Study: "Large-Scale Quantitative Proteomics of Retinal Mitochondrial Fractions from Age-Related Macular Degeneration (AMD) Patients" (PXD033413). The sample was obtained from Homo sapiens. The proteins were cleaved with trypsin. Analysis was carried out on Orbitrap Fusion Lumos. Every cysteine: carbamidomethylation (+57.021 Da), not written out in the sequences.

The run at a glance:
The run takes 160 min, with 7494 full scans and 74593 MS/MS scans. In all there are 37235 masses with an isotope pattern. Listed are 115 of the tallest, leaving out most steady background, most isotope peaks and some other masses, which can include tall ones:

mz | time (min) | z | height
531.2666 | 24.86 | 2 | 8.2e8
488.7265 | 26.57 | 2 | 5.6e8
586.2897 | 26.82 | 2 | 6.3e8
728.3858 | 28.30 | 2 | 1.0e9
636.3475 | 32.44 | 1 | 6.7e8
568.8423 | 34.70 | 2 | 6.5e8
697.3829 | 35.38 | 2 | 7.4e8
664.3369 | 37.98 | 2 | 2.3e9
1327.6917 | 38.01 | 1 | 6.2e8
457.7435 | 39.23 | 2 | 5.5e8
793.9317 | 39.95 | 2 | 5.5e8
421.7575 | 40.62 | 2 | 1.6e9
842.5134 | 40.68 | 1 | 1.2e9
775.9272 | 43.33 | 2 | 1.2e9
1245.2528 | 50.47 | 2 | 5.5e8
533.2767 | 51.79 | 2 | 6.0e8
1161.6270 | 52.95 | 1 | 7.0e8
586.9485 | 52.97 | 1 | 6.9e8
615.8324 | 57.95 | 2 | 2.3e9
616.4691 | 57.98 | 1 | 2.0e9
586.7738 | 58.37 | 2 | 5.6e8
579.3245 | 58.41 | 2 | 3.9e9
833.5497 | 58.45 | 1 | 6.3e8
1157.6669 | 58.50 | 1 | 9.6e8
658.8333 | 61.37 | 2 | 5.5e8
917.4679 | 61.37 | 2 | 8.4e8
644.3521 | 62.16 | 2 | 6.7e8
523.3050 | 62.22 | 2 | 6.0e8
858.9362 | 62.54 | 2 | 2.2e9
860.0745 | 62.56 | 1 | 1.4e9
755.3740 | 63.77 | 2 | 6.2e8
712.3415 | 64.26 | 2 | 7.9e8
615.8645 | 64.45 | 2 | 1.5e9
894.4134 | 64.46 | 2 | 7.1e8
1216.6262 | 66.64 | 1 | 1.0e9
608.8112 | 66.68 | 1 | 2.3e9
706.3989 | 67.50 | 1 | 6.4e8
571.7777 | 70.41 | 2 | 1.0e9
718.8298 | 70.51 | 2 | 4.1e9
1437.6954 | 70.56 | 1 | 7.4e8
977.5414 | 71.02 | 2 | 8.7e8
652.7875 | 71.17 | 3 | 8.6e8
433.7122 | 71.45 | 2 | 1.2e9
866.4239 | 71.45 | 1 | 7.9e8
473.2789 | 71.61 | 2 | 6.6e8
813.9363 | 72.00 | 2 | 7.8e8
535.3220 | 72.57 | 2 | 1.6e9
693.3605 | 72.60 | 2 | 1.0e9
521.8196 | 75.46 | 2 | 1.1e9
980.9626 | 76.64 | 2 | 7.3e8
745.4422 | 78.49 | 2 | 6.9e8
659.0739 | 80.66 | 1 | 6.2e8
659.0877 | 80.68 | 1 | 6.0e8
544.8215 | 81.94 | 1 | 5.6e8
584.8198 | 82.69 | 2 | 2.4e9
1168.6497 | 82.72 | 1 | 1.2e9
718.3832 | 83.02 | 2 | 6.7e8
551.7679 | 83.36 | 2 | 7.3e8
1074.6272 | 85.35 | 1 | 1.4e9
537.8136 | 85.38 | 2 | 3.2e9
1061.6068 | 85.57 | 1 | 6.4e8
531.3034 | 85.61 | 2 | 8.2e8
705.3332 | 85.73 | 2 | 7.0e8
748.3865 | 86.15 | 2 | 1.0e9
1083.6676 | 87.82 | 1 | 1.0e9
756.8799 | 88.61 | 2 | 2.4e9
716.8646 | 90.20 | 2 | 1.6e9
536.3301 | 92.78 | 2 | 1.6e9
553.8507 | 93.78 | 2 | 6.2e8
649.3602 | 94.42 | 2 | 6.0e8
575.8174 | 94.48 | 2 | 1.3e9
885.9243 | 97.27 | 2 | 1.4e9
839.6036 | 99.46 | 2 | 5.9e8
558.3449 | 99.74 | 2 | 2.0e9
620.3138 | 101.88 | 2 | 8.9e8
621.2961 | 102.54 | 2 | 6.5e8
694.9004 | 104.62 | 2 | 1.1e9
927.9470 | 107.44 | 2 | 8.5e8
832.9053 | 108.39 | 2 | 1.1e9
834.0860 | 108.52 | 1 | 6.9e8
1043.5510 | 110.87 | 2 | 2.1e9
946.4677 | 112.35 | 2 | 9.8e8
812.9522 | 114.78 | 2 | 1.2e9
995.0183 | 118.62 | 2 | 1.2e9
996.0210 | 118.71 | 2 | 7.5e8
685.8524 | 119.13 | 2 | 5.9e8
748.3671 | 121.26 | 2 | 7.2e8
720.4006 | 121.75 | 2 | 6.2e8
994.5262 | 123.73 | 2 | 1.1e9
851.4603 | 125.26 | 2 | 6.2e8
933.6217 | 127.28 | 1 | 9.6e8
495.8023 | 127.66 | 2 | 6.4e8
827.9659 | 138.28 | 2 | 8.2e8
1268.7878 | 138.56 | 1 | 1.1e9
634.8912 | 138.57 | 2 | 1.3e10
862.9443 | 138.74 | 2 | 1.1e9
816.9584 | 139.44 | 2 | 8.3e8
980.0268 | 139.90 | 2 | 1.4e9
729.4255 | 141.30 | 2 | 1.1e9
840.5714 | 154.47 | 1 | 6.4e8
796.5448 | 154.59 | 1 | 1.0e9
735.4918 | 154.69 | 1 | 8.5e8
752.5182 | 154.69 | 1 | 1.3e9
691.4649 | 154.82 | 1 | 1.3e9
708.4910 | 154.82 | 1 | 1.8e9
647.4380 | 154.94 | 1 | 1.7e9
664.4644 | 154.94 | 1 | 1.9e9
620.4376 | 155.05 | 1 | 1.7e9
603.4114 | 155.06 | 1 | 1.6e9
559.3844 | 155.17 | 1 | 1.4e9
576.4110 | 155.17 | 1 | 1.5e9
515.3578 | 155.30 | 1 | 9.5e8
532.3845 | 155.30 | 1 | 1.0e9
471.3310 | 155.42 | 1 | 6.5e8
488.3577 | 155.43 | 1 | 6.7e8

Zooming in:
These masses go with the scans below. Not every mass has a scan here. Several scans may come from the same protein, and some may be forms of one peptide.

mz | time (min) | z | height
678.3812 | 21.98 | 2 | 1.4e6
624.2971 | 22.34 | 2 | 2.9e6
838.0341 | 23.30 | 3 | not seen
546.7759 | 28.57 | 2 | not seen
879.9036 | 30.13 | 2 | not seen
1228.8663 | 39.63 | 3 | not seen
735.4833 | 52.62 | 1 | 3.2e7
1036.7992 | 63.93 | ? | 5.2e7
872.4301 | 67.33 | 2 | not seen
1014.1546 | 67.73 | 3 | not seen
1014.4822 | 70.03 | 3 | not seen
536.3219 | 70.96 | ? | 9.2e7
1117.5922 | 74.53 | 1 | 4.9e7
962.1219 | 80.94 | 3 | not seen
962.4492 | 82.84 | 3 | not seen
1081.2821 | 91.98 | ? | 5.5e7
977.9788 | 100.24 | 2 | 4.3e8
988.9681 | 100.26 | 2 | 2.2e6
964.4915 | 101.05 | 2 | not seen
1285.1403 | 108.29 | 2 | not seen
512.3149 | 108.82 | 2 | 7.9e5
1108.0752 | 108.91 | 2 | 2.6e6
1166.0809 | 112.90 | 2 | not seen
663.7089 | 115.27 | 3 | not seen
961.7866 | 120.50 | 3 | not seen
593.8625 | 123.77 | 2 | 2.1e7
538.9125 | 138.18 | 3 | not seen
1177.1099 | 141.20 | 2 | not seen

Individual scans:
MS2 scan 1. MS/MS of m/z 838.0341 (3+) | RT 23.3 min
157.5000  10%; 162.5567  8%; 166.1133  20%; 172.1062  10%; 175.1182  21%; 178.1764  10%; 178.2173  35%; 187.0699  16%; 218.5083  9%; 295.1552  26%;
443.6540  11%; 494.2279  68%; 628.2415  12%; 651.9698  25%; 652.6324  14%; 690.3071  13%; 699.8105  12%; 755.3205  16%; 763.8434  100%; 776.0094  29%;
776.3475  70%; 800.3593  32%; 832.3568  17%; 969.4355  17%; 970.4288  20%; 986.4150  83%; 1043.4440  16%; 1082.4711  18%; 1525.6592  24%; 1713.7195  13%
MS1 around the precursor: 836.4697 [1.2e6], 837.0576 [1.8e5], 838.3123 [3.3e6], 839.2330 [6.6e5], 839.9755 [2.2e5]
Matches:
  ADAGEDRVGDGPQQEPGEDEERR	0.90
Protein: Chloride intracellular channel protein 6 (CLIC6, Q96NY7)
Peak assignments:
- y2++, 166.1133
- y1+, 175.1182
- b2+, 187.0699
- y4++, 295.1552
- y8++, 494.2279
- y13++, 763.8434
- y21+++, 776.0094
- y21+++ iso1, 776.3475
- prec-NH3+++, 832.3568
- y8-H2O+, 969.4355
- y8-NH3+, 970.4288
- b10+, 986.4150
- b11+, 1043.4440
- b15+, 1525.6592

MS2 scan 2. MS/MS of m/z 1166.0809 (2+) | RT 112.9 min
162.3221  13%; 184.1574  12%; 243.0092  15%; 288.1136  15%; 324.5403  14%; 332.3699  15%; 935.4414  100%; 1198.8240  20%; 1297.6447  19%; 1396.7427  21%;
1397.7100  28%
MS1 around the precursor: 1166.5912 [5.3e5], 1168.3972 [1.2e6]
Matches:
  HTLQLQGLDSGFVPSVQDFDK	0.60
  none of these	0.40
Protein: Oxysterol-binding protein-related protein 9 (OSBPL9, Q96SU4), if the peptide is right
Peak assignments:
- y8+, 935.4414
- b12+, 1297.6447
- b13+, 1396.7427

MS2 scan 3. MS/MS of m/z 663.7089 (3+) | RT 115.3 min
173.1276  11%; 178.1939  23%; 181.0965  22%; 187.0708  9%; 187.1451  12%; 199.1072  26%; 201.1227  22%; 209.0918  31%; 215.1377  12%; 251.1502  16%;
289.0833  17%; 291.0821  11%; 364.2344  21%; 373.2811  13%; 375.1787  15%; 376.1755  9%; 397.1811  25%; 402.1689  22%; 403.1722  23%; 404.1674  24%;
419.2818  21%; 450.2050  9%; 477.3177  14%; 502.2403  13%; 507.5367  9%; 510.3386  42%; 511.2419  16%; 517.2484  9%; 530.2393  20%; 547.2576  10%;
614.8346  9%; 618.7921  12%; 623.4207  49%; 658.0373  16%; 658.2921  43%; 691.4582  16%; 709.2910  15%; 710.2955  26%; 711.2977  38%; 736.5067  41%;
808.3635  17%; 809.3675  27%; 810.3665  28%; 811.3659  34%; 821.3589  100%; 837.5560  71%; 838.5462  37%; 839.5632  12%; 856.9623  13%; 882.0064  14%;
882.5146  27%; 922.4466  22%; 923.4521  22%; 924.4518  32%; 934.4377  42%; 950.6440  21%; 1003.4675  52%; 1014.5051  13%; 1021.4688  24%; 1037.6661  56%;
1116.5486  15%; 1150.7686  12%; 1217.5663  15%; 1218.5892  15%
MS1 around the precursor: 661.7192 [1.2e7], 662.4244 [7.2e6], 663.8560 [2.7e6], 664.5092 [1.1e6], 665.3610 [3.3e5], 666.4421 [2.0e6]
Matches:
  EPPSHQYLSLTLLHLLK	0.99
Protein: Ubiquitin carboxyl-terminal hydrolase 30 (USP30, Q70CQ3)
Peak assignments:
- LS-CO internal, 173.1276
- y3++, 187.1451
- a2+, 199.1072
- LS internal, 201.1227
- b2-H2O+, 209.0918
- LT internal, 215.1377
- LH internal, 251.1502
- LLH internal, 364.2344
- y3+, 373.2811
- y7++, 419.2818
- LLHL internal, 477.3177
- y4+, 510.3386
- b9-H2O++, 511.2419
- b5-H2O+, 530.2393
- b11-NH3++, 618.7921
- y5+, 623.4207
- prec-NH3+++, 658.0373
- b6-H2O+, 658.2921
- y6+, 736.5067
- b7-H2O+, 821.3589
- y7+, 837.5560
- b15-NH3++, 856.9623
- y15++, 882.0064
- y15++ iso1, 882.5146
- b8-H2O+, 934.4377
- y8+, 950.6440
- b9-H2O+, 1021.4688
- y9+, 1037.6661
- y10+, 1150.7686

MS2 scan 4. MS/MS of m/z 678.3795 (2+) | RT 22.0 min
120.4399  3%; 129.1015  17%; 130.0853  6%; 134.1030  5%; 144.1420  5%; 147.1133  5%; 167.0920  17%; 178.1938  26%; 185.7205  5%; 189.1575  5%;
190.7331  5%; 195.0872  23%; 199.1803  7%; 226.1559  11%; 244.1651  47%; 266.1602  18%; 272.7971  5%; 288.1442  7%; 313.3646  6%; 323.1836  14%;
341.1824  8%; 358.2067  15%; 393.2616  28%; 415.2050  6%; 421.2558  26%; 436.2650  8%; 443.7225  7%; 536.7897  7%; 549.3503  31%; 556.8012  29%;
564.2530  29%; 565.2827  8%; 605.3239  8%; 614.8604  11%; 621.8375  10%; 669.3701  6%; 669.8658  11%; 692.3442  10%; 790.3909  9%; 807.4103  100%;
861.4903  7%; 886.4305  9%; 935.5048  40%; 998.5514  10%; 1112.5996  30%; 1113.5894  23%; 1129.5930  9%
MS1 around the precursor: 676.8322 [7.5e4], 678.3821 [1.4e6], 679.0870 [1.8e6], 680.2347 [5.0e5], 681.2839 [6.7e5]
Matches:
  LLGHKPSQHNPK	0.99
Protein: Ubiquitin carboxyl-terminal hydrolase 30 (USP30, Q70CQ3)
Peak assignments:
- y1-H2O+, 129.1015
- y1-NH3+, 130.0853
- y1+, 147.1133
- GH-CO internal, 167.0920
- GH internal, 195.0872
- a2+, 199.1803
- y2-H2O+, 226.1559
- y2+, 244.1651
- HK internal, 266.1602
- GHK internal, 323.1836
- y3-NH3+, 341.1824
- y3+, 358.2067
- a4+, 393.2616
- b4+, 421.2558
- LGHK internal, 436.2650
- y9++, 536.7897
- b5+, 549.3503
- b10++, 556.8012
- PSQHN internal, 564.2530
- b11++, 605.3239
- y11++, 621.8375
- prec-H2O++, 669.3701
- prec-NH3++, 669.8658
- y6-H2O+, 692.3442
- y7-NH3+, 790.3909
- y7+, 807.4103
- b8+, 861.4903
- y8+, 935.5048
- b9+, 998.5514
- b10+, 1112.5996
- y10+, 1129.5930

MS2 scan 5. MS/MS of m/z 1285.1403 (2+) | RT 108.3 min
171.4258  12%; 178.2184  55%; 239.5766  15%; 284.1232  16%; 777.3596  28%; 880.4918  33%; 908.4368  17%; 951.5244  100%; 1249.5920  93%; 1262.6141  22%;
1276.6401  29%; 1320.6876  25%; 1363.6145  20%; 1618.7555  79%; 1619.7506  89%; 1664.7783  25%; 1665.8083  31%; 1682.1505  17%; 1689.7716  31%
Matches:
  KPADLQNLAPGTNPPFMTFD(-18.01)GEVK	0.25
  KPADLQNLAPGTNPPFMT(-18.01)FDGEVK	0.10
  none of these	0.65
The site of the modification is ambiguous.
Protein: Chloride intracellular channel protein 6 (CLIC6, Q96NY7), if the peptide is right
Peak assignments (top candidate):
- PAD internal, 284.1232
- b8+, 880.4918
- b9+, 951.5244
- y11+, 1249.5920
- b13+, 1320.6876
- y15+, 1618.7555
- y15+ iso1, 1619.7506

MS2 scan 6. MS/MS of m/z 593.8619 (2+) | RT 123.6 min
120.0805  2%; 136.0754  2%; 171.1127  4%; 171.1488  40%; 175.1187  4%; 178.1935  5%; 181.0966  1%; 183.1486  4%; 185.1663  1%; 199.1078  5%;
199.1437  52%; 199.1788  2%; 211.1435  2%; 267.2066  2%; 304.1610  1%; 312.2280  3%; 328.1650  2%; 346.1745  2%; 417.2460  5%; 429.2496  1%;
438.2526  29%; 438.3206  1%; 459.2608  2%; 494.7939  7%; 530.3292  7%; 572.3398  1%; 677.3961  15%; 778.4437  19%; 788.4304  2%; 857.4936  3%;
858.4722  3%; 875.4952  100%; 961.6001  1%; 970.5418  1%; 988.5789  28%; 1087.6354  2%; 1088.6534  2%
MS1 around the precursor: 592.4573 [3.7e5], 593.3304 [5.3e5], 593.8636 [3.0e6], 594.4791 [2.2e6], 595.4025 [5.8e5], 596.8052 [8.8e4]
Matches:
  VVLPTFILER	0.99
Protein: Oxysterol-binding protein-related protein 9 (OSBPL9, Q96SU4)
Peak assignments:
- F immonium, 120.0805
- PT-CO internal, 171.1127
- a2+, 171.1488
- y1+, 175.1187
- PT-H2O internal, 181.0966
- LP-CO internal, 183.1486
- PT internal, 199.1078
- b2+, 199.1437
- LP internal, 211.1435
- y2+, 304.1610
- b3+, 312.2280
- PTF-H2O internal, 328.1650
- PTF internal, 346.1745
- y3+, 417.2460
- y7-H2O++, 429.2496
- y7++, 438.2526
- LPTF internal, 459.2608
- y8++, 494.7939
- y4+, 530.3292
- PTFIL internal, 572.3398
- y5+, 677.3961
- y6+, 778.4437
- y7-H2O+, 857.4936
- y7-NH3+, 858.4722
- y7+, 875.4952
- y8+, 988.5789

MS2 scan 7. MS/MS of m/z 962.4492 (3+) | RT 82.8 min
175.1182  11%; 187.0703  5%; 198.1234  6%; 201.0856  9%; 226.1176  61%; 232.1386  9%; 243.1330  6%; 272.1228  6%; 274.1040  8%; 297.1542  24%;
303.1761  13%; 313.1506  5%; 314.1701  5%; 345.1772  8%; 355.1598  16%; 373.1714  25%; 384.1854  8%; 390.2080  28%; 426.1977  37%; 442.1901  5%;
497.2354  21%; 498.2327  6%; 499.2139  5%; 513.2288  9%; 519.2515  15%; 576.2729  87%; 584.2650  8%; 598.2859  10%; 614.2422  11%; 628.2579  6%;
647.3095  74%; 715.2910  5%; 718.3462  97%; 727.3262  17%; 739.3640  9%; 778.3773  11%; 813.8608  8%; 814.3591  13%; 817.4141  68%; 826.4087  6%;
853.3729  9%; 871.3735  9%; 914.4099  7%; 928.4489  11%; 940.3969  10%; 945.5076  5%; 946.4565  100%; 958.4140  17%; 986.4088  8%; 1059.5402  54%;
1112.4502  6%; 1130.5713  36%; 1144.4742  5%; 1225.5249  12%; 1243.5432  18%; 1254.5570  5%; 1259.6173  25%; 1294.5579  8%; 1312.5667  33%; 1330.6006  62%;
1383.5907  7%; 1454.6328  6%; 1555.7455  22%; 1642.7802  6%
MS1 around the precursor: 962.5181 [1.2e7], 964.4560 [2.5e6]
Matches:
  VSGEPQQ(+0.98)SGDGSLSPQAEAIEVAAGESAGR	0.80
  VSGEPQ(+0.98)QSGDGSLSPQAEAIEVAAGESAGR	0.20
The site of the modification is ambiguous.
Protein: Chloride intracellular channel protein 6 (CLIC6, Q96NY7)
Peak assignments (top candidate):
- y1+, 175.1182
- GE internal, 187.0703
- AE internal, 201.0856
- b3-H2O+, 226.1176
- y2+, 232.1386
- IE internal, 243.1330
- AEA internal, 272.1228
- SGE internal, 274.1040
- PQA internal, 297.1542
- y3+, 303.1761
- SPQ internal, 313.1506
- EAI internal, 314.1701
- a4+, 345.1772
- b4-H2O+, 355.1598
- b4+, 373.1714
- SPQA internal, 384.1854
- y4+, 390.2080
- PQAE internal, 426.1977
- PQQ(+0.98)S internal, 442.1901
- PQAEA internal, 497.2354
- PQQ(+0.98)SG internal, 499.2139
- y5+, 519.2515
- y6+, 576.2729
- b6+, 598.2859
- PQQ(+0.98)SGD internal, 614.2422
- y7+, 647.3095
- y8+, 718.3462
- b7+, 727.3262
- y16++, 778.3773
- b8+, 814.3591
- y9+, 817.4141
- b9-H2O+, 853.3729
- b9+, 871.3735
- y10-H2O+, 928.4489
- y10+, 946.4565
- a10+, 958.4140
- b10+, 986.4088
- y11+, 1059.5402
- b12-H2O+, 1112.4502
- y12+, 1130.5713
- b13-H2O+, 1225.5249
- b13+, 1243.5432
- y13+, 1259.6173
- b14-H2O+, 1312.5667
- y16+, 1555.7455
- y17+, 1642.7802

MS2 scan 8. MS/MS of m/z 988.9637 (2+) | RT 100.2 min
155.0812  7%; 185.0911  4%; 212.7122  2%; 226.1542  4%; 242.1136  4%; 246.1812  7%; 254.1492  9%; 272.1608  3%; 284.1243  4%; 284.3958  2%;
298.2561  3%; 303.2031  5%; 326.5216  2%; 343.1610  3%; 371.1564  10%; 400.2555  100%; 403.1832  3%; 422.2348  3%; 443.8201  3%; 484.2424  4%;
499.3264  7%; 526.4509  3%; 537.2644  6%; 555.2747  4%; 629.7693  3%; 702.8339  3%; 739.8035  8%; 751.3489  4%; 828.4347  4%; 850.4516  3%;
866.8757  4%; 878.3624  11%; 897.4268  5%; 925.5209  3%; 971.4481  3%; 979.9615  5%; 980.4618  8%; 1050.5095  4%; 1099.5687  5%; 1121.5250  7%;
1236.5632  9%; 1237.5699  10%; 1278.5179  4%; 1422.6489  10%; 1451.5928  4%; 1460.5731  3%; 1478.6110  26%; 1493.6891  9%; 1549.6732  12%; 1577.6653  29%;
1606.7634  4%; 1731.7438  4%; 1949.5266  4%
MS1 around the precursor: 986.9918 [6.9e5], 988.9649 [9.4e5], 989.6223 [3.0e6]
Matches:
  SPGELAWDAAEEAEVPGVK and a sodium ion in place of a proton (+21.982 Da), position not fixed by the fragments	0.90
Protein: Chloride intracellular channel protein 6 (CLIC6, Q96NY7)
Peak assignments:
- PG internal, 155.0812
- b2+, 185.0911
- b3+, 242.1136
- y2+, 246.1812
- VPG internal, 254.1492
- PGE internal, 284.1243
- y3+, 303.2031
- a4+, 343.1610
- b4+, 371.1564
- y4+, 400.2555
- b5+, 484.2424
- y5+, 499.3264
- b6-H2O+, 537.2644
- b6+, 555.2747
- y13-H2O++, 702.8339
- y8+, 828.4347
- prec-H2O++, 979.9615
- prec-NH3++, 980.4618
- y10+, 1050.5095
- y11+, 1121.5250
- y12+, 1236.5632
- y12+ iso1, 1237.5699
- b12+, 1278.5179
- y13+, 1422.6489
- b14-H2O+, 1460.5731
- b14+, 1478.6110
- y14+, 1493.6891
- a15+, 1549.6732
- b15+, 1577.6653
- y15+, 1606.7634
- b17+, 1731.7438

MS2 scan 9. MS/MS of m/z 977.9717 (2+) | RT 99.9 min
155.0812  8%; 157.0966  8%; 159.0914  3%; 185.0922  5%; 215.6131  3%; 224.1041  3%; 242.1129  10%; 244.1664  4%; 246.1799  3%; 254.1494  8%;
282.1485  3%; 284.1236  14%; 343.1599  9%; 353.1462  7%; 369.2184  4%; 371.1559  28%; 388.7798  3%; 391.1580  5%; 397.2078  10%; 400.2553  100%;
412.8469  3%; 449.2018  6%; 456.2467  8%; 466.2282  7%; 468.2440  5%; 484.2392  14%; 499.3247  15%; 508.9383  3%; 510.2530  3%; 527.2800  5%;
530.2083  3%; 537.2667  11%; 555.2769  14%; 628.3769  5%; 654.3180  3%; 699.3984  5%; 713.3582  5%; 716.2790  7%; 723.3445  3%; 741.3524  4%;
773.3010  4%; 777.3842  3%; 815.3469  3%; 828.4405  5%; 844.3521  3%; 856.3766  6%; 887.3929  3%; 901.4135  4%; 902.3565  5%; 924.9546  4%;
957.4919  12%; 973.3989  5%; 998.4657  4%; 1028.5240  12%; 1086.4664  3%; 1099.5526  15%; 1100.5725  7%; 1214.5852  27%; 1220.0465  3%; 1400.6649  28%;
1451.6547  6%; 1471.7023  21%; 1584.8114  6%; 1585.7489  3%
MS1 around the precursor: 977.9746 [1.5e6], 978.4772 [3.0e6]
Compared with scan 8, the neutral mass is about 21.98 Da lighter. Shared peaks include that scan's b3+, b4+, b5+, b6+, y2+, y4+, y5+ and y8+. Moved by the same mass: scan 8's y10+ to 1028.5240, y11+ to 1099.5526, y12+ to 1214.5852, y13+ to 1400.6649, y14+ to 1471.7023.
Matches:
  SPGELAWDAAEEAEVPGVK	0.99
Protein: Chloride intracellular channel protein 6 (CLIC6, Q96NY7)
Peak assignments:
- PG internal, 155.0812
- a2+, 157.0966
- W immonium, 159.0914
- b2+, 185.0922
- b3-H2O+, 224.1041
- b3+, 242.1129
- y2+, 246.1799
- VPG internal, 254.1494
- PGE internal, 284.1236
- a4+, 343.1599
- b4-H2O+, 353.1462
- b4+, 371.1559
- PGEL internal, 397.2078
- y4+, 400.2553
- a5+, 456.2467
- b5-H2O+, 466.2282
- PGELA internal, 468.2440
- b5+, 484.2392
- y5+, 499.3247
- a6+, 527.2800
- b6-H2O+, 537.2667
- b6+, 555.2769
- y6+, 628.3769
- y7+, 699.3984
- a7+, 713.3582
- b7-H2O+, 723.3445
- b7+, 741.3524
- y8+, 828.4405
- b8+, 856.3766
- y9+, 957.4919
- b10+, 998.4657
- y10+, 1028.5240
- y11+, 1099.5526
- y12+, 1214.5852
- y13+, 1400.6649
- y14+, 1471.7023
- y15+, 1584.8114

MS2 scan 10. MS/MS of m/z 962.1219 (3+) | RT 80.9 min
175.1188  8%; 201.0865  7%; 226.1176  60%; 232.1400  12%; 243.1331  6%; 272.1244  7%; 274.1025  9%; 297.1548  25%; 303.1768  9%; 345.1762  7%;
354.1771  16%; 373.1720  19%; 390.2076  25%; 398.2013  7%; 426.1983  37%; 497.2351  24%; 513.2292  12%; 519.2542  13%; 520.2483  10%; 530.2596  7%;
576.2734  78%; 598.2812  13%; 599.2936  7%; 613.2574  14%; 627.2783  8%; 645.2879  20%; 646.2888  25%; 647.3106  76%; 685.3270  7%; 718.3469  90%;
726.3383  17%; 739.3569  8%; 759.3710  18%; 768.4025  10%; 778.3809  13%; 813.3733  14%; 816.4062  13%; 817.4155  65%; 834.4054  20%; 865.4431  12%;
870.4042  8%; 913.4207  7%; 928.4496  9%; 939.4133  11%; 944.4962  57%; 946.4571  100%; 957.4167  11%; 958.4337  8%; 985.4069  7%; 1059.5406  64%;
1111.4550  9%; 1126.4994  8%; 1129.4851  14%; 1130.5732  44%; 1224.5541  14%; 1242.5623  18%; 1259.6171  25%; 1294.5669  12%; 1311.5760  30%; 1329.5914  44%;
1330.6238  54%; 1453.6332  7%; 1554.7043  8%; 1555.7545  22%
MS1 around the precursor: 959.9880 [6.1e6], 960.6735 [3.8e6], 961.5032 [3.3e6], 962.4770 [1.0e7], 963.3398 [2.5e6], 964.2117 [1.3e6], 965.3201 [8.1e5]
Matches:
  VSGEPQQSGDGSLSPQAEAIEVAAGESAGR	0.99
Protein: Chloride intracellular channel protein 6 (CLIC6, Q96NY7)
Peak assignments:
- y1+, 175.1188
- AE internal, 201.0865
- b3-H2O+, 226.1176
- y2+, 232.1400
- IE internal, 243.1331
- AEA internal, 272.1244
- SGE internal, 274.1025
- PQA internal, 297.1548
- y3+, 303.1768
- a4+, 345.1762
- PQQ internal, 354.1771
- b4+, 373.1720
- y4+, 390.2076
- PQAE internal, 426.1983
- PQAEA internal, 497.2351
- y5+, 519.2542
- y6+, 576.2734
- b6+, 598.2812
- PQQSGD internal, 613.2574
- y7+, 647.3106
- y8+, 718.3469
- b7+, 726.3383
- y16++, 778.3809
- b8+, 813.3733
- y9+, 817.4155
- b9+, 870.4042
- y10-H2O+, 928.4496
- y10+, 946.4571
- y11+, 1059.5406
- b12-H2O+, 1111.4550
- b12+, 1129.4851
- y12+, 1130.5732
- b13-H2O+, 1224.5541
- b13+, 1242.5623
- y13+, 1259.6171
- b14-H2O+, 1311.5760
- b14+, 1329.5914
- b16+, 1554.7043
- y16+, 1555.7545

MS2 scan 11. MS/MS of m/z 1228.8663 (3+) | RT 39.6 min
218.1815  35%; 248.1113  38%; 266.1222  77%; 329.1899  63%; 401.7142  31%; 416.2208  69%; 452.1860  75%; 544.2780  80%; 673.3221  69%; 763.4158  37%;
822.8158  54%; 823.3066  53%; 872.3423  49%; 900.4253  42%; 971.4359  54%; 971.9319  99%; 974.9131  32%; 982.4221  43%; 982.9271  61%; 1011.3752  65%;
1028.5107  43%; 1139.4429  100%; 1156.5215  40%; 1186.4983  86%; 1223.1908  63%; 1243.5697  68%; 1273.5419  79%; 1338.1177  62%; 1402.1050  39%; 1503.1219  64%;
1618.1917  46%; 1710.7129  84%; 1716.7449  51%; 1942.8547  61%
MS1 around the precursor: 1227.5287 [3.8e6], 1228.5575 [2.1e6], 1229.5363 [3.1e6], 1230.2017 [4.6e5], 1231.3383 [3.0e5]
Matches:
  GAHGETEAEEGAPEGAEVPQGGEETSGAQQVEGASPGR plus a sodium ion in place of a proton (+21.982 Da), site not determined	0.40
  none of these	0.60
Protein: Chloride intracellular channel protein 6 (CLIC6, Q96NY7), if the peptide is right
Peak assignments:
- b3-H2O+, 248.1113
- b3+, 266.1222
- y3+, 329.1899
- y4+, 416.2208
- b5+, 452.1860
- y6+, 544.2780
- y7+, 673.3221
- b17++, 822.8158
- b18++, 872.3423
- y20++, 971.4359
- y20++ iso1, 971.9319
- b10+, 1011.3752
- y10+, 1028.5107
- b12+, 1139.4429
- prec-NH3+++, 1223.1908
- y26++, 1273.5419
- y29++, 1402.1050
- y18+, 1716.7449

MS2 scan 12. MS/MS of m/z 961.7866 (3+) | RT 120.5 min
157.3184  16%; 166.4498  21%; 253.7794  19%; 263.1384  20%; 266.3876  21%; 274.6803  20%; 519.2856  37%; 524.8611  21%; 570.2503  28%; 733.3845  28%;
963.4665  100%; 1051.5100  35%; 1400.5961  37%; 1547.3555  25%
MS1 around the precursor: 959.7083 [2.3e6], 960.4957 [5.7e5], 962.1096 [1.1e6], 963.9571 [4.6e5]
Matches:
  LDNYLNSPLPDEIDAYSTEDVTVSGR	0.60
  none of these	0.40
Protein: Chloride intracellular channel protein 6 (CLIC6, Q96NY7), if the peptide is right
Peak assignments:
- y5+, 519.2856
- y7+, 733.3845
- y9+, 963.4665

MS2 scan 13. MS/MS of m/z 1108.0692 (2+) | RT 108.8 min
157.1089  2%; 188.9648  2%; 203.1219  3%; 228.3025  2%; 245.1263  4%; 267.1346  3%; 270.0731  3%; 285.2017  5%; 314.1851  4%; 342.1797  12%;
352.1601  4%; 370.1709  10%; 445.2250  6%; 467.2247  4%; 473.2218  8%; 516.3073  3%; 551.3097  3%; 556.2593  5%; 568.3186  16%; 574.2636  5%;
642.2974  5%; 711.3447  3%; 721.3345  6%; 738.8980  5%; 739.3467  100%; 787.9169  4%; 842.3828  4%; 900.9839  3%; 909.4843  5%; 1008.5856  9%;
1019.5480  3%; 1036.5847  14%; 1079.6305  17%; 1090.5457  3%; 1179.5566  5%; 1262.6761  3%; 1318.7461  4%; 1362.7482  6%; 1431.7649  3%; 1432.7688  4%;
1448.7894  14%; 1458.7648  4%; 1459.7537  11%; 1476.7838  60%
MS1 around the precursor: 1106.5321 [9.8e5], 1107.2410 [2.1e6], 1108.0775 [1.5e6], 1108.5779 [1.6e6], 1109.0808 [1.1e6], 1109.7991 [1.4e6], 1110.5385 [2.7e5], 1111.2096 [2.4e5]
Matches:
  RKPADLQNLAPGTNPPFMTF	0.90
Protein: Chloride intracellular channel protein 6 (CLIC6, Q96NY7)
Peak assignments:
- PF internal, 245.1263
- y2+, 267.1346
- b2+, 285.2017
- PPF internal, 342.1797
- PGTN internal, 370.1709
- PGTNP internal, 467.2247
- PPFM internal, 473.2218
- b5+, 568.3186
- y5+, 642.2974
- y6-H2O+, 721.3345
- b14++, 738.8980
- y6+, 739.3467
- b17-NH3++, 900.9839
- b17++, 909.4843
- a9+, 1008.5856
- b9-NH3+, 1019.5480
- b9+, 1036.5847
- y11+, 1179.5566
- b13+, 1362.7482
- a14+, 1448.7894
- b14-H2O+, 1458.7648
- b14-NH3+, 1459.7537
- b14+, 1476.7838

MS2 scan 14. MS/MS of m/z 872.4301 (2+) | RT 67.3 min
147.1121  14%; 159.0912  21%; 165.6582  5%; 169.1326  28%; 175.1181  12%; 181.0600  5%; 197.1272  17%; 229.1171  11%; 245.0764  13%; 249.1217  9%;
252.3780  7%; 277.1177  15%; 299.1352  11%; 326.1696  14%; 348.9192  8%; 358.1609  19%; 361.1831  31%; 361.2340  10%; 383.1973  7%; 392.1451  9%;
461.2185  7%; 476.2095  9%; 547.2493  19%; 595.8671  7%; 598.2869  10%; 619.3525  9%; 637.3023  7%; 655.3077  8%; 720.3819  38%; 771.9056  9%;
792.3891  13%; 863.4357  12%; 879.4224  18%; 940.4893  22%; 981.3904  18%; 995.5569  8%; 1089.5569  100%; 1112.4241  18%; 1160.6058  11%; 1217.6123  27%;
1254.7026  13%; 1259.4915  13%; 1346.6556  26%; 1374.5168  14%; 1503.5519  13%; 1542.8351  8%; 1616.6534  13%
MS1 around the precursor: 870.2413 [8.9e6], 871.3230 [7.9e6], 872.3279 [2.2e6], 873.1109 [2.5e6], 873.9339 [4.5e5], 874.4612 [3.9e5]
Matches:
  NSPVEGAPLSGQDMTLK	0.99
Protein: Choline transporter-like protein 3 (SLC44A3, Q8N4M1)
Peak assignments:
- y1+, 147.1121
- b3+, 299.1352
- PVE internal, 326.1696
- b7-H2O+, 637.3023
- b7+, 655.3077
- y15++, 771.9056
- y7+, 792.3891
- prec-H2O++, 863.4357
- y8+, 879.4224
- y10+, 1089.5569
- y11+, 1160.6058
- y12+, 1217.6123
- y13+, 1346.6556

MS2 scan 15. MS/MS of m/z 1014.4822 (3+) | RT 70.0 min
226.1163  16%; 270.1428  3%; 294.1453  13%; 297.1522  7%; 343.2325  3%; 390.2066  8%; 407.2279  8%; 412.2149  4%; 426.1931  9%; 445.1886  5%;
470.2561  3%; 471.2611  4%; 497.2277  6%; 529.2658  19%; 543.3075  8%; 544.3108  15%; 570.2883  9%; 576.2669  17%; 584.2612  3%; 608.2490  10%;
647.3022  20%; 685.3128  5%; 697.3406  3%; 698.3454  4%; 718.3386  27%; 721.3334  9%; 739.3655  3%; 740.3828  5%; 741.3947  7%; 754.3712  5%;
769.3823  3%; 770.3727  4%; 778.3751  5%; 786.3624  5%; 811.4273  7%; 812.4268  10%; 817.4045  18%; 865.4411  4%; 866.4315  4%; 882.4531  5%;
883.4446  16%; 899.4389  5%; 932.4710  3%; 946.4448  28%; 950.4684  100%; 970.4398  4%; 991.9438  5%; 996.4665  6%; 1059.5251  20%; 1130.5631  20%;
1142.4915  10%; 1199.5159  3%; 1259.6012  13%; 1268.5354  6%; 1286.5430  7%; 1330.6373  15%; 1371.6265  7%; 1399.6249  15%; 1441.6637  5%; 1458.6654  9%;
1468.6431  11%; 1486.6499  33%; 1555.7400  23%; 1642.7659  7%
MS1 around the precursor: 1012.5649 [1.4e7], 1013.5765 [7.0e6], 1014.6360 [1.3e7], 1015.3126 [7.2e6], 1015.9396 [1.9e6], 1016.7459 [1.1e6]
Against scan 10, the neutral mass is about 157.08 Da heavier. The peaks in common include that scan's y8+, y9+, y10+, y11+, y12+, y13+, y16+ and y16++. Moved by the same mass: scan 10's b8+ to 970.4398 (b9+ here), b12+ to 1286.5430 (b13+ here), b13+ to 1399.6249 (b14+ here), b14+ to 1486.6499 (b15+ here).
Matches:
  RVSGEPQQ(+0.98)SGDGSLSPQAEAIEVAAGESAGR	0.90
  RVSGEPQ(+0.98)QSGDGSLSPQAEAIEVAAGESAGR	0.05
The site of the modification is ambiguous.
Protein: Chloride intracellular channel protein 6 (CLIC6, Q96NY7)
Peak assignments (top candidate):
- PQ internal, 226.1163
- PQA internal, 297.1522
- y4+, 390.2066
- PQAE internal, 426.1931
- PQAEA internal, 497.2277
- b5+, 529.2658
- y6+, 576.2669
- y7+, 647.3022
- y8+, 718.3386
- y15-NH3++, 721.3334
- b7+, 754.3712
- y16-H2O++, 769.3823
- y16++, 778.3751
- y9+, 817.4045
- y10+, 946.4448
- y20++, 950.4684
- b9+, 970.4398
- b20++, 991.9438
- y11+, 1059.5251
- y12+, 1130.5631
- b11+, 1142.4915
- b12+, 1199.5159
- y13+, 1259.6012
- b13-H2O+, 1268.5354
- b13+, 1286.5430
- y14+, 1330.6373
- a14+, 1371.6265
- b14+, 1399.6249
- y15-NH3+, 1441.6637
- a15+, 1458.6654
- b15-H2O+, 1468.6431
- b15+, 1486.6499
- y16+, 1555.7400
- y17+, 1642.7659

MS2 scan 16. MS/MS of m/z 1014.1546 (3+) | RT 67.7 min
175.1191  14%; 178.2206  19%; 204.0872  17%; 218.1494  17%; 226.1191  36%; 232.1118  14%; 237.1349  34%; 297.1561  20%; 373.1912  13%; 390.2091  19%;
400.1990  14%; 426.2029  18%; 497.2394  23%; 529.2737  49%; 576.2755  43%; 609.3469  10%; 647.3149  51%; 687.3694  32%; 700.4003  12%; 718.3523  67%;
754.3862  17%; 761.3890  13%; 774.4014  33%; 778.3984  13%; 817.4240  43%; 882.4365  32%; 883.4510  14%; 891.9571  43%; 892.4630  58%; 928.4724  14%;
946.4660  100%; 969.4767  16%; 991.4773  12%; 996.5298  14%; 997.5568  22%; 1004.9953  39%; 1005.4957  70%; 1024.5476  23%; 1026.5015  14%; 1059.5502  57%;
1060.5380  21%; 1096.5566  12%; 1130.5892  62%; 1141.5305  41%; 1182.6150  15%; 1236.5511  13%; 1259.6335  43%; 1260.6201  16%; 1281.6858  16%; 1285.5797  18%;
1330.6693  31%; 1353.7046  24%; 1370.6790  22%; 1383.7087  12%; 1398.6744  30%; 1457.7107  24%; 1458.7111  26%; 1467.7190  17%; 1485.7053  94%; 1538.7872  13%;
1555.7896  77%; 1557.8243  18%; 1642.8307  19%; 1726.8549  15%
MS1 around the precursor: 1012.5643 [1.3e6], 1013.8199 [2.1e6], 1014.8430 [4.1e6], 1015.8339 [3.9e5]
Relative to scan 15, this peptide measures about 0.98 Da lighter. Recurring here: scan 15's b5+, b7+, y4+, y6+, y7+, y8+ and y10+. Shifted by that mass: scan 15's b9+ to 969.4767, b11+ to 1141.5305, b13+ to 1285.5797.
Matches:
  RVSGEPQQSGDGSLSPQAEAIEVAAGESAGR	0.99
Protein: Chloride intracellular channel protein 6 (CLIC6, Q96NY7)
Peak assignments:
- y1+, 175.1191
- PQ internal, 226.1191
- PQA internal, 297.1561
- y4-NH3+, 373.1912
- y4+, 390.2091
- PQAE internal, 426.2029
- PQAEA internal, 497.2394
- b5+, 529.2737
- y6+, 576.2755
- y7+, 647.3149
- y8+, 718.3523
- b7+, 754.3862
- y16++, 778.3984
- y9+, 817.4240
- b8+, 882.4365
- y10-H2O+, 928.4724
- y10+, 946.4660
- b9+, 969.4767
- b20++, 991.4773
- b10+, 1026.5015
- y11+, 1059.5502
- y12+, 1130.5892
- b11+, 1141.5305
- y13+, 1259.6335
- b13+, 1285.5797
- y14+, 1330.6693
- a14+, 1370.6790
- b14+, 1398.6744
- a15+, 1457.7107
- y15+, 1458.7111
- b15-H2O+, 1467.7190
- b15+, 1485.7053
- y16+, 1555.7896
- y17+, 1642.8307

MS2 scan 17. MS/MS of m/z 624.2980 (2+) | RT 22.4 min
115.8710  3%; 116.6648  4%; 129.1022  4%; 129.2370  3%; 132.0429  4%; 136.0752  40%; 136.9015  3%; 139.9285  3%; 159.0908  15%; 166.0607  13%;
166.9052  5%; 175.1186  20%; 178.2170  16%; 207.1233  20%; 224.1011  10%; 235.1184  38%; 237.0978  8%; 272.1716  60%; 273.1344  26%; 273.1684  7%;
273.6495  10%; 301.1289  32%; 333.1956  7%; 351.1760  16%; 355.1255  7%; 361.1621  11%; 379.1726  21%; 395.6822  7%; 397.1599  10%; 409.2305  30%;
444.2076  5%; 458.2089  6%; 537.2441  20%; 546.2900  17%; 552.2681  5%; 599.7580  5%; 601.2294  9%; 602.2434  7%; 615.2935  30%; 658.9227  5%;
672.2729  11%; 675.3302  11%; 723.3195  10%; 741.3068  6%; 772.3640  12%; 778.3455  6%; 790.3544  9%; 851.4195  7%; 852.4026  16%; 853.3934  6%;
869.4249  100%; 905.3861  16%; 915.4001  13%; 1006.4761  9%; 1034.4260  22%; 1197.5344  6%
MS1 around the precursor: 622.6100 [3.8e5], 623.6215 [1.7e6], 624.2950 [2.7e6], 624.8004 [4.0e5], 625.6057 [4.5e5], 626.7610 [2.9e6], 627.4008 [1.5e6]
Matches:
  GSPHPTSNHWK	0.99
Protein: Ubiquitin carboxyl-terminal hydrolase 30 (USP30, Q70CQ3)
Peak assignments:
- y1-H2O+, 129.1022
- W immonium, 159.0908
- b3-H2O+, 224.1011
- y2+, 333.1956
- a4+, 351.1760
- b4-H2O+, 361.1621
- b4+, 379.1726
- b9++, 458.2089
- PTSNH internal, 537.2441
- y9++, 552.2681
- prec-H2O++, 615.2935
- PTSNHW internal, 723.3195
- y6+, 772.3640
- b8+, 778.3455
- y7-H2O+, 851.4195
- y7-NH3+, 852.4026
- y7+, 869.4249
- b9+, 915.4001
- y8+, 1006.4761
Another precursor seems to contribute: HYNGEAYEDDEHHPR, 3+, precursor 623.59. Ions: y1+ 175.1186, y2+ 272.1716, b2+ 301.1289, y3+ 409.2305, y4+ 546.2900, b6+ 672.2729, y5+ 675.3302, y6+ 790.3544, y7+ 905.3861, y8+ 1034.4260

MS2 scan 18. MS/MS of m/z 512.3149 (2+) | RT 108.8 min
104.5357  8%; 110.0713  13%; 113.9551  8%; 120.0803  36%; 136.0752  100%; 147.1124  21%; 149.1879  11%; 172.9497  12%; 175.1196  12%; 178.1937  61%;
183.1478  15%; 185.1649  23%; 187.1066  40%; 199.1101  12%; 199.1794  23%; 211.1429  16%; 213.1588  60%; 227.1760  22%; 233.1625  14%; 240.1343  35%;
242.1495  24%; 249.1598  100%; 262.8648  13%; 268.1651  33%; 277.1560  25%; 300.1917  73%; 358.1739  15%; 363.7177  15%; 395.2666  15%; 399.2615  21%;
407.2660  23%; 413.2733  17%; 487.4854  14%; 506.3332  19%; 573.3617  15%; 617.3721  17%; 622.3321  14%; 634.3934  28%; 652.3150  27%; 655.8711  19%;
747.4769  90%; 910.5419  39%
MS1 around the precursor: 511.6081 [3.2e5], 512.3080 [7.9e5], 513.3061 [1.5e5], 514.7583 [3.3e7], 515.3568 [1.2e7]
Matches:
  LYIQVFLK	0.99
Protein: ER membrane protein complex subunit 1 (EMC1, Q8N766)
Peak assignments:
- F immonium, 120.0803
- Y immonium, 136.0752
- y1+, 147.1124
- IQ internal, 242.1495
- a2+, 249.1598
- b2+, 277.1560
- y3+, 407.2660
- y4+, 506.3332
- b5+, 617.3721
- y5+, 634.3934
- y6+, 747.4769
- y7+, 910.5419

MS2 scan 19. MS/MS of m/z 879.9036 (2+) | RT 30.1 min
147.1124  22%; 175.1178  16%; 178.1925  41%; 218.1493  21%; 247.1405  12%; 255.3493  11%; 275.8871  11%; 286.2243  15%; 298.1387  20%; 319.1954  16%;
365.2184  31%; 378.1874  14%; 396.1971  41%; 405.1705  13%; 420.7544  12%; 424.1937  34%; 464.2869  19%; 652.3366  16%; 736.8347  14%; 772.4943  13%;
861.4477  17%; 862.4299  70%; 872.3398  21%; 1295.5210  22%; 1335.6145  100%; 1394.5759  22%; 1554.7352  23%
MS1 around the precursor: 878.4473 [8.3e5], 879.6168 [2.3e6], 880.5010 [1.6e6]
Matches:
  GTQHPESNSAGNDVFAK	0.90
Protein: Chloride intracellular channel protein 6 (CLIC6, Q96NY7)
Peak assignments:
- y1+, 147.1124
- y2+, 218.1493
- y3+, 365.2184
- a4+, 396.1971
- b4+, 424.1937
- y4+, 464.2869
- y14++, 736.8347
- b13+, 1295.5210
- y13+, 1335.6145
- b14+, 1394.5759

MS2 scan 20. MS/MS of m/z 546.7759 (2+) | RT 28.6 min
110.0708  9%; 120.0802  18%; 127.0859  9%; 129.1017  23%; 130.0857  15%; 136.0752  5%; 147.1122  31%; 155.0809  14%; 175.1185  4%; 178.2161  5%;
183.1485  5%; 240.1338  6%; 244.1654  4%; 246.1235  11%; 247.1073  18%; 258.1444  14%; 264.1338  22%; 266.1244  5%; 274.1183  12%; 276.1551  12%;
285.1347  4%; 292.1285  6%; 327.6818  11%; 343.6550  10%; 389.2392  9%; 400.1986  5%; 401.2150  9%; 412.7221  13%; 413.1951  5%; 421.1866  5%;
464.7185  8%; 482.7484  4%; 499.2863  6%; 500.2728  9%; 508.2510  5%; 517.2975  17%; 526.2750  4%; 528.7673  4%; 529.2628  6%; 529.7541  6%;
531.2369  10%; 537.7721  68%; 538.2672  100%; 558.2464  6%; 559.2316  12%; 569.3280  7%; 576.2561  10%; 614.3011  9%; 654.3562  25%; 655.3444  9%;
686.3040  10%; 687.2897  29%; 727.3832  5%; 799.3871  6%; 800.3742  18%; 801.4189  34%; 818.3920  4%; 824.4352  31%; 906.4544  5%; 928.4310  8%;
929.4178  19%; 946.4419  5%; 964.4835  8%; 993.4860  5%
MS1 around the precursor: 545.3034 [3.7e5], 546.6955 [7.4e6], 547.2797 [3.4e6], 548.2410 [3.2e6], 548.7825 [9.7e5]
Matches:
  QYFHQLEK	0.99
Protein: Leucine-rich PPR motif-containing protein, mitochondrial (LRPPRC, P42704)
Peak assignments:
- H immonium, 110.0708
- F immonium, 120.0802
- y1-H2O+, 129.1017
- y1-NH3+, 130.0857
- Y immonium, 136.0752
- y1+, 147.1122
- y2-H2O+, 258.1444
- a2+, 264.1338
- HQ internal, 266.1244
- b2-H2O+, 274.1183
- y2+, 276.1551
- FH internal, 285.1347
- b2+, 292.1285
- y5++, 327.6818
- b5-H2O++, 343.6550
- y3+, 389.2392
- b6-H2O++, 400.1986
- y6++, 401.2150
- FHQ internal, 413.1951
- b3-H2O+, 421.1866
- b7-H2O++, 464.7185
- y7++, 482.7484
- y4-H2O+, 499.2863
- y4-NH3+, 500.2728
- HQLE internal, 508.2510
- y4+, 517.2975
- FHQL internal, 526.2750
- prec-H2O++, 537.7721
- prec-NH3++, 538.2672
- b4-H2O+, 558.2464
- b4-NH3+, 559.2316
- b4+, 576.2561
- y5+, 654.3562
- b5-H2O+, 686.3040
- b5-NH3+, 687.2897
- b6-H2O+, 799.3871
- b6-NH3+, 800.3742
- y6+, 801.4189
- b7-H2O+, 928.4310
- b7-NH3+, 929.4178
- b7+, 946.4419
- y7+, 964.4835

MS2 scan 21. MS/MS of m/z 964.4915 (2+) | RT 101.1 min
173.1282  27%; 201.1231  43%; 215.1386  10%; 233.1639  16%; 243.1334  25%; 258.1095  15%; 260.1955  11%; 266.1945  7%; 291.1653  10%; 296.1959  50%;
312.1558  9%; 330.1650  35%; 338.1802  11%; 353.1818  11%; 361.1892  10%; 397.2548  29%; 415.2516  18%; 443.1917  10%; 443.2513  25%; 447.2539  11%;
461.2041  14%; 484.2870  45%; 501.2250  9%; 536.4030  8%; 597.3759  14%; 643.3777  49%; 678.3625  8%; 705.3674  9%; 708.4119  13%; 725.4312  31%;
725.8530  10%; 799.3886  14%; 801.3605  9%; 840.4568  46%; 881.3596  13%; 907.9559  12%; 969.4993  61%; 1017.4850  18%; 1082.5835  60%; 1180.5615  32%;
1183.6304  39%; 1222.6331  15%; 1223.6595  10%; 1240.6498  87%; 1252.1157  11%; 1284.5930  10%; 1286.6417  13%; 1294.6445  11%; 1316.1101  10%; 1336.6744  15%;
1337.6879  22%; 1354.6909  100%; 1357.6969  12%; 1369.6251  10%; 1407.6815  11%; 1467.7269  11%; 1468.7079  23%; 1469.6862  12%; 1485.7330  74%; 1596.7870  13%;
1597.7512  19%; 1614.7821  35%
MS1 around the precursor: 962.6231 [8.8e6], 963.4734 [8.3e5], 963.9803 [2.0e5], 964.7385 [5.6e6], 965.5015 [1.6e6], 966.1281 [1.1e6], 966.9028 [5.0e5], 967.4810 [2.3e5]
Matches:
  ISIEMNGTLEDQLSHLK	0.99
Protein: Alpha-actinin-4 (ACTN4, O43707)
Peak assignments:
- a2+, 173.1282
- b2+, 201.1231
- TL internal, 215.1386
- IE internal, 243.1334
- y2+, 260.1955
- b3-H2O+, 296.1959
- SIE-H2O internal, 312.1558
- SIE internal, 330.1650
- LSH internal, 338.1802
- y3+, 397.2548
- a4+, 415.2516
- b4+, 443.2513
- SIEM internal, 461.2041
- y4+, 484.2870
- y5+, 597.3759
- y6+, 725.4312
- y14-NH3++, 799.3886
- y7+, 840.4568
- y16++, 907.9559
- y8+, 969.4993
- y9+, 1082.5835
- y10+, 1183.6304
- y11-H2O+, 1222.6331
- y11+, 1240.6498
- y12-H2O+, 1336.6744
- y12-H2O+ iso1, 1337.6879
- y12+, 1354.6909
- y13-H2O+, 1467.7269
- y13-NH3+, 1468.7079
- y13+, 1485.7330
- y14-NH3+, 1597.7512
- y14+, 1614.7821

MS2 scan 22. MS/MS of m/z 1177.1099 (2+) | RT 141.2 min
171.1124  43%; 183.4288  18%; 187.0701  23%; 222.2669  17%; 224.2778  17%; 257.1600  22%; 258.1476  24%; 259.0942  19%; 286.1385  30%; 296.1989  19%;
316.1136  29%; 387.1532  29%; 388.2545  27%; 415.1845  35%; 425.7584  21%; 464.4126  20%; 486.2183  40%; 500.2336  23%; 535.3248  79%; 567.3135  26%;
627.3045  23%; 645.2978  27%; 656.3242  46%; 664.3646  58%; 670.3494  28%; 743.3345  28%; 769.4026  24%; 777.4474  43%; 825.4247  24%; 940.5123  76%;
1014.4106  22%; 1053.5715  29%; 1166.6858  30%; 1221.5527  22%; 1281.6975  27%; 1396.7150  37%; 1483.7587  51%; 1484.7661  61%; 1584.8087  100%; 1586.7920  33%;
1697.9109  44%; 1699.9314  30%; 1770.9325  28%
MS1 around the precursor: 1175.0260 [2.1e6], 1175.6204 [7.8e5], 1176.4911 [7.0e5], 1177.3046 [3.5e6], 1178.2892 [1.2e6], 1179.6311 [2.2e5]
Matches:
  AVVGEEALTSDDLLYLEFLQK	0.99
Protein: V-type proton ATPase subunit B, brain isoform (ATP6V1B2, P21281)
Peak assignments:
- b2+, 171.1124
- GE internal, 187.0701
- y2-H2O+, 257.1600
- y2-NH3+, 258.1476
- EE internal, 259.0942
- VGE internal, 286.1385
- GEE internal, 316.1136
- GEEA internal, 387.1532
- y3+, 388.2545
- VGEE internal, 415.1845
- y4+, 535.3248
- b7+, 656.3242
- y5+, 664.3646
- b8+, 769.4026
- y6+, 777.4474
- y7+, 940.5123
- y9+, 1166.6858
- y10+, 1281.6975
- y11+, 1396.7150
- y12+, 1483.7587
- y12+ iso1, 1484.7661
- y13+, 1584.8087
- y14+, 1697.9109

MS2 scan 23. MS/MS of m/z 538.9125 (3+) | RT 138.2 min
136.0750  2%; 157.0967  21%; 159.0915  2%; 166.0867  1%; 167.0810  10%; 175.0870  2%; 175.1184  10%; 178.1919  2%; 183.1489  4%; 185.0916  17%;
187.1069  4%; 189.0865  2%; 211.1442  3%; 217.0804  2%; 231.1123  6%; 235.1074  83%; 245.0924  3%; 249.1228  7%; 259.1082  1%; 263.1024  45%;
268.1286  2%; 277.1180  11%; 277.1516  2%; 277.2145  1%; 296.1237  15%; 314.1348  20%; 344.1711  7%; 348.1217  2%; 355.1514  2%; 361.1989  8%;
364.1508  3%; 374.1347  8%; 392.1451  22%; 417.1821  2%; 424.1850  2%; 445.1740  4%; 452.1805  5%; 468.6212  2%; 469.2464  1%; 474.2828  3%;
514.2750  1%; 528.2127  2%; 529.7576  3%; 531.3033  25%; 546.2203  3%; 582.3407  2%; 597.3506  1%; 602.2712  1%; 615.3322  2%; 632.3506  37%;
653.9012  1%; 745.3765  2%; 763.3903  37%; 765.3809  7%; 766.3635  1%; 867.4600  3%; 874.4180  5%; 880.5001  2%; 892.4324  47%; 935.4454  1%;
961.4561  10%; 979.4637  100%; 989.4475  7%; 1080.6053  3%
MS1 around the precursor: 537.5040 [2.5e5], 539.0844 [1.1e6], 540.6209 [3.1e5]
Matches:
  DFEFPSEMTGIWR	0.99
Protein: Chloride intracellular channel protein 6 (CLIC6, Q96NY7)
Peak assignments:
- PS-CO internal, 157.0967
- W immonium, 159.0915
- PS-H2O internal, 167.0810
- y1+, 175.1184
- PS internal, 185.0916
- SE-CO internal, 189.0865
- SE internal, 217.0804
- a2+, 235.1074
- b2-H2O+, 245.0924
- FE-CO internal, 249.1228
- FE-H2O internal, 259.1082
- b2+, 263.1024
- FE internal, 277.1180
- PSE-H2O internal, 296.1237
- PSE internal, 314.1348
- y2-NH3+, 344.1711
- SEM internal, 348.1217
- y2+, 361.1989
- a3+, 364.1508
- b3-H2O+, 374.1347
- b3+, 392.1451
- FEF internal, 424.1850
- PSEM internal, 445.1740
- y3+, 474.2828
- y4-NH3+, 514.2750
- y9-H2O++, 529.7576
- y4+, 531.3033
- PSEMT internal, 546.2203
- y5+, 632.3506
- y6-H2O+, 745.3765
- y6+, 763.3903
- y7-H2O+, 874.4180
- y7+, 892.4324
- y8-H2O+, 961.4561
- y8+, 979.4637

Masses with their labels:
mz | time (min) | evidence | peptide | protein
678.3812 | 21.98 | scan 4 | LLGHKPSQHNPK | USP30
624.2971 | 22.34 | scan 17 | GSPHPTSNHWK | USP30
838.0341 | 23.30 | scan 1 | ADAGEDRVGDGPQQEPGEDEERR | CLIC6
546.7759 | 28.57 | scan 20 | QYFHQLEK | LRPPRC
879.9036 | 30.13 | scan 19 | GTQHPESNSAGNDVFAK | CLIC6
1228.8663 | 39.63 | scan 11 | GAHGETEAEEGAPEGAEVPQGGEETSGAQQVEGASPGR with a sodium ion in place of a proton (+21.982 Da) (unlocalised) (only a guess) | CLIC6, if the peptide is right
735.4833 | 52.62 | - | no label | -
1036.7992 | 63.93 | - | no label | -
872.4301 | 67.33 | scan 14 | NSPVEGAPLSGQDMTLK | SLC44A3
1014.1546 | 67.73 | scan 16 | RVSGEPQQSGDGSLSPQAEAIEVAAGESAGR | CLIC6
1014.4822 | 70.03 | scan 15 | RVSGEPQQ(+0.98)SGDGSLSPQAEAIEVAAGESAGR (site uncertain) | CLIC6
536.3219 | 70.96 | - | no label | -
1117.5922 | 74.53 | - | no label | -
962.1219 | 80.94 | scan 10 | VSGEPQQSGDGSLSPQAEAIEVAAGESAGR | CLIC6
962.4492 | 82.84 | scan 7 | VSGEPQQ(+0.98)SGDGSLSPQAEAIEVAAGESAGR (site uncertain) | CLIC6
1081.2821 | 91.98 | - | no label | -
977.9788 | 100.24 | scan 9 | SPGELAWDAAEEAEVPGVK | CLIC6
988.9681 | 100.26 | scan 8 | SPGELAWDAAEEAEVPGVK plus a sodium ion in place of a proton (+21.982 Da), site not determined | CLIC6
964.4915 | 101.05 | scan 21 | ISIEMNGTLEDQLSHLK | ACTN4
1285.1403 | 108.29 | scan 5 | KPADLQNLAPGTNPPFMTFD(-18.01)GEVK (only a guess) | CLIC6, if the peptide is right
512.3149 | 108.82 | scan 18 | LYIQVFLK | EMC1
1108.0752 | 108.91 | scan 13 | RKPADLQNLAPGTNPPFMTF | CLIC6
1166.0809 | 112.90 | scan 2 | HTLQLQGLDSGFVPSVQDFDK (uncertain) | OSBPL9, if the peptide is right
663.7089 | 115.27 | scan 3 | EPPSHQYLSLTLLHLLK | USP30
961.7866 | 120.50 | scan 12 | LDNYLNSPLPDEIDAYSTEDVTVSGR (uncertain) | CLIC6, if the peptide is right
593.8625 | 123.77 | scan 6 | VVLPTFILER | OSBPL9
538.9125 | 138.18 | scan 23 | DFEFPSEMTGIWR | CLIC6
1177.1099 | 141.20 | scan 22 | AVVGEEALTSDDLLYLEFLQK | ATP6V1B2

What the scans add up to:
- Scans 1, 7, 8, 9, 10, 13, 15, 16, 19 and 23: 7 peptides of Chloride intracellular channel protein 6 (CLIC6, Q96NY7). These scans cover residues 291-340, 352-374, 513-532, 560-576 and 659-671 of its 704 residues. Scans 5, 11 and 12 may belong here too.
- Scans 3, 4 and 17: 3 peptides of Ubiquitin carboxyl-terminal hydrolase 30 (USP30, Q70CQ3). These scans cover residues 109-125, 209-219 and 358-369 of its 517 residues.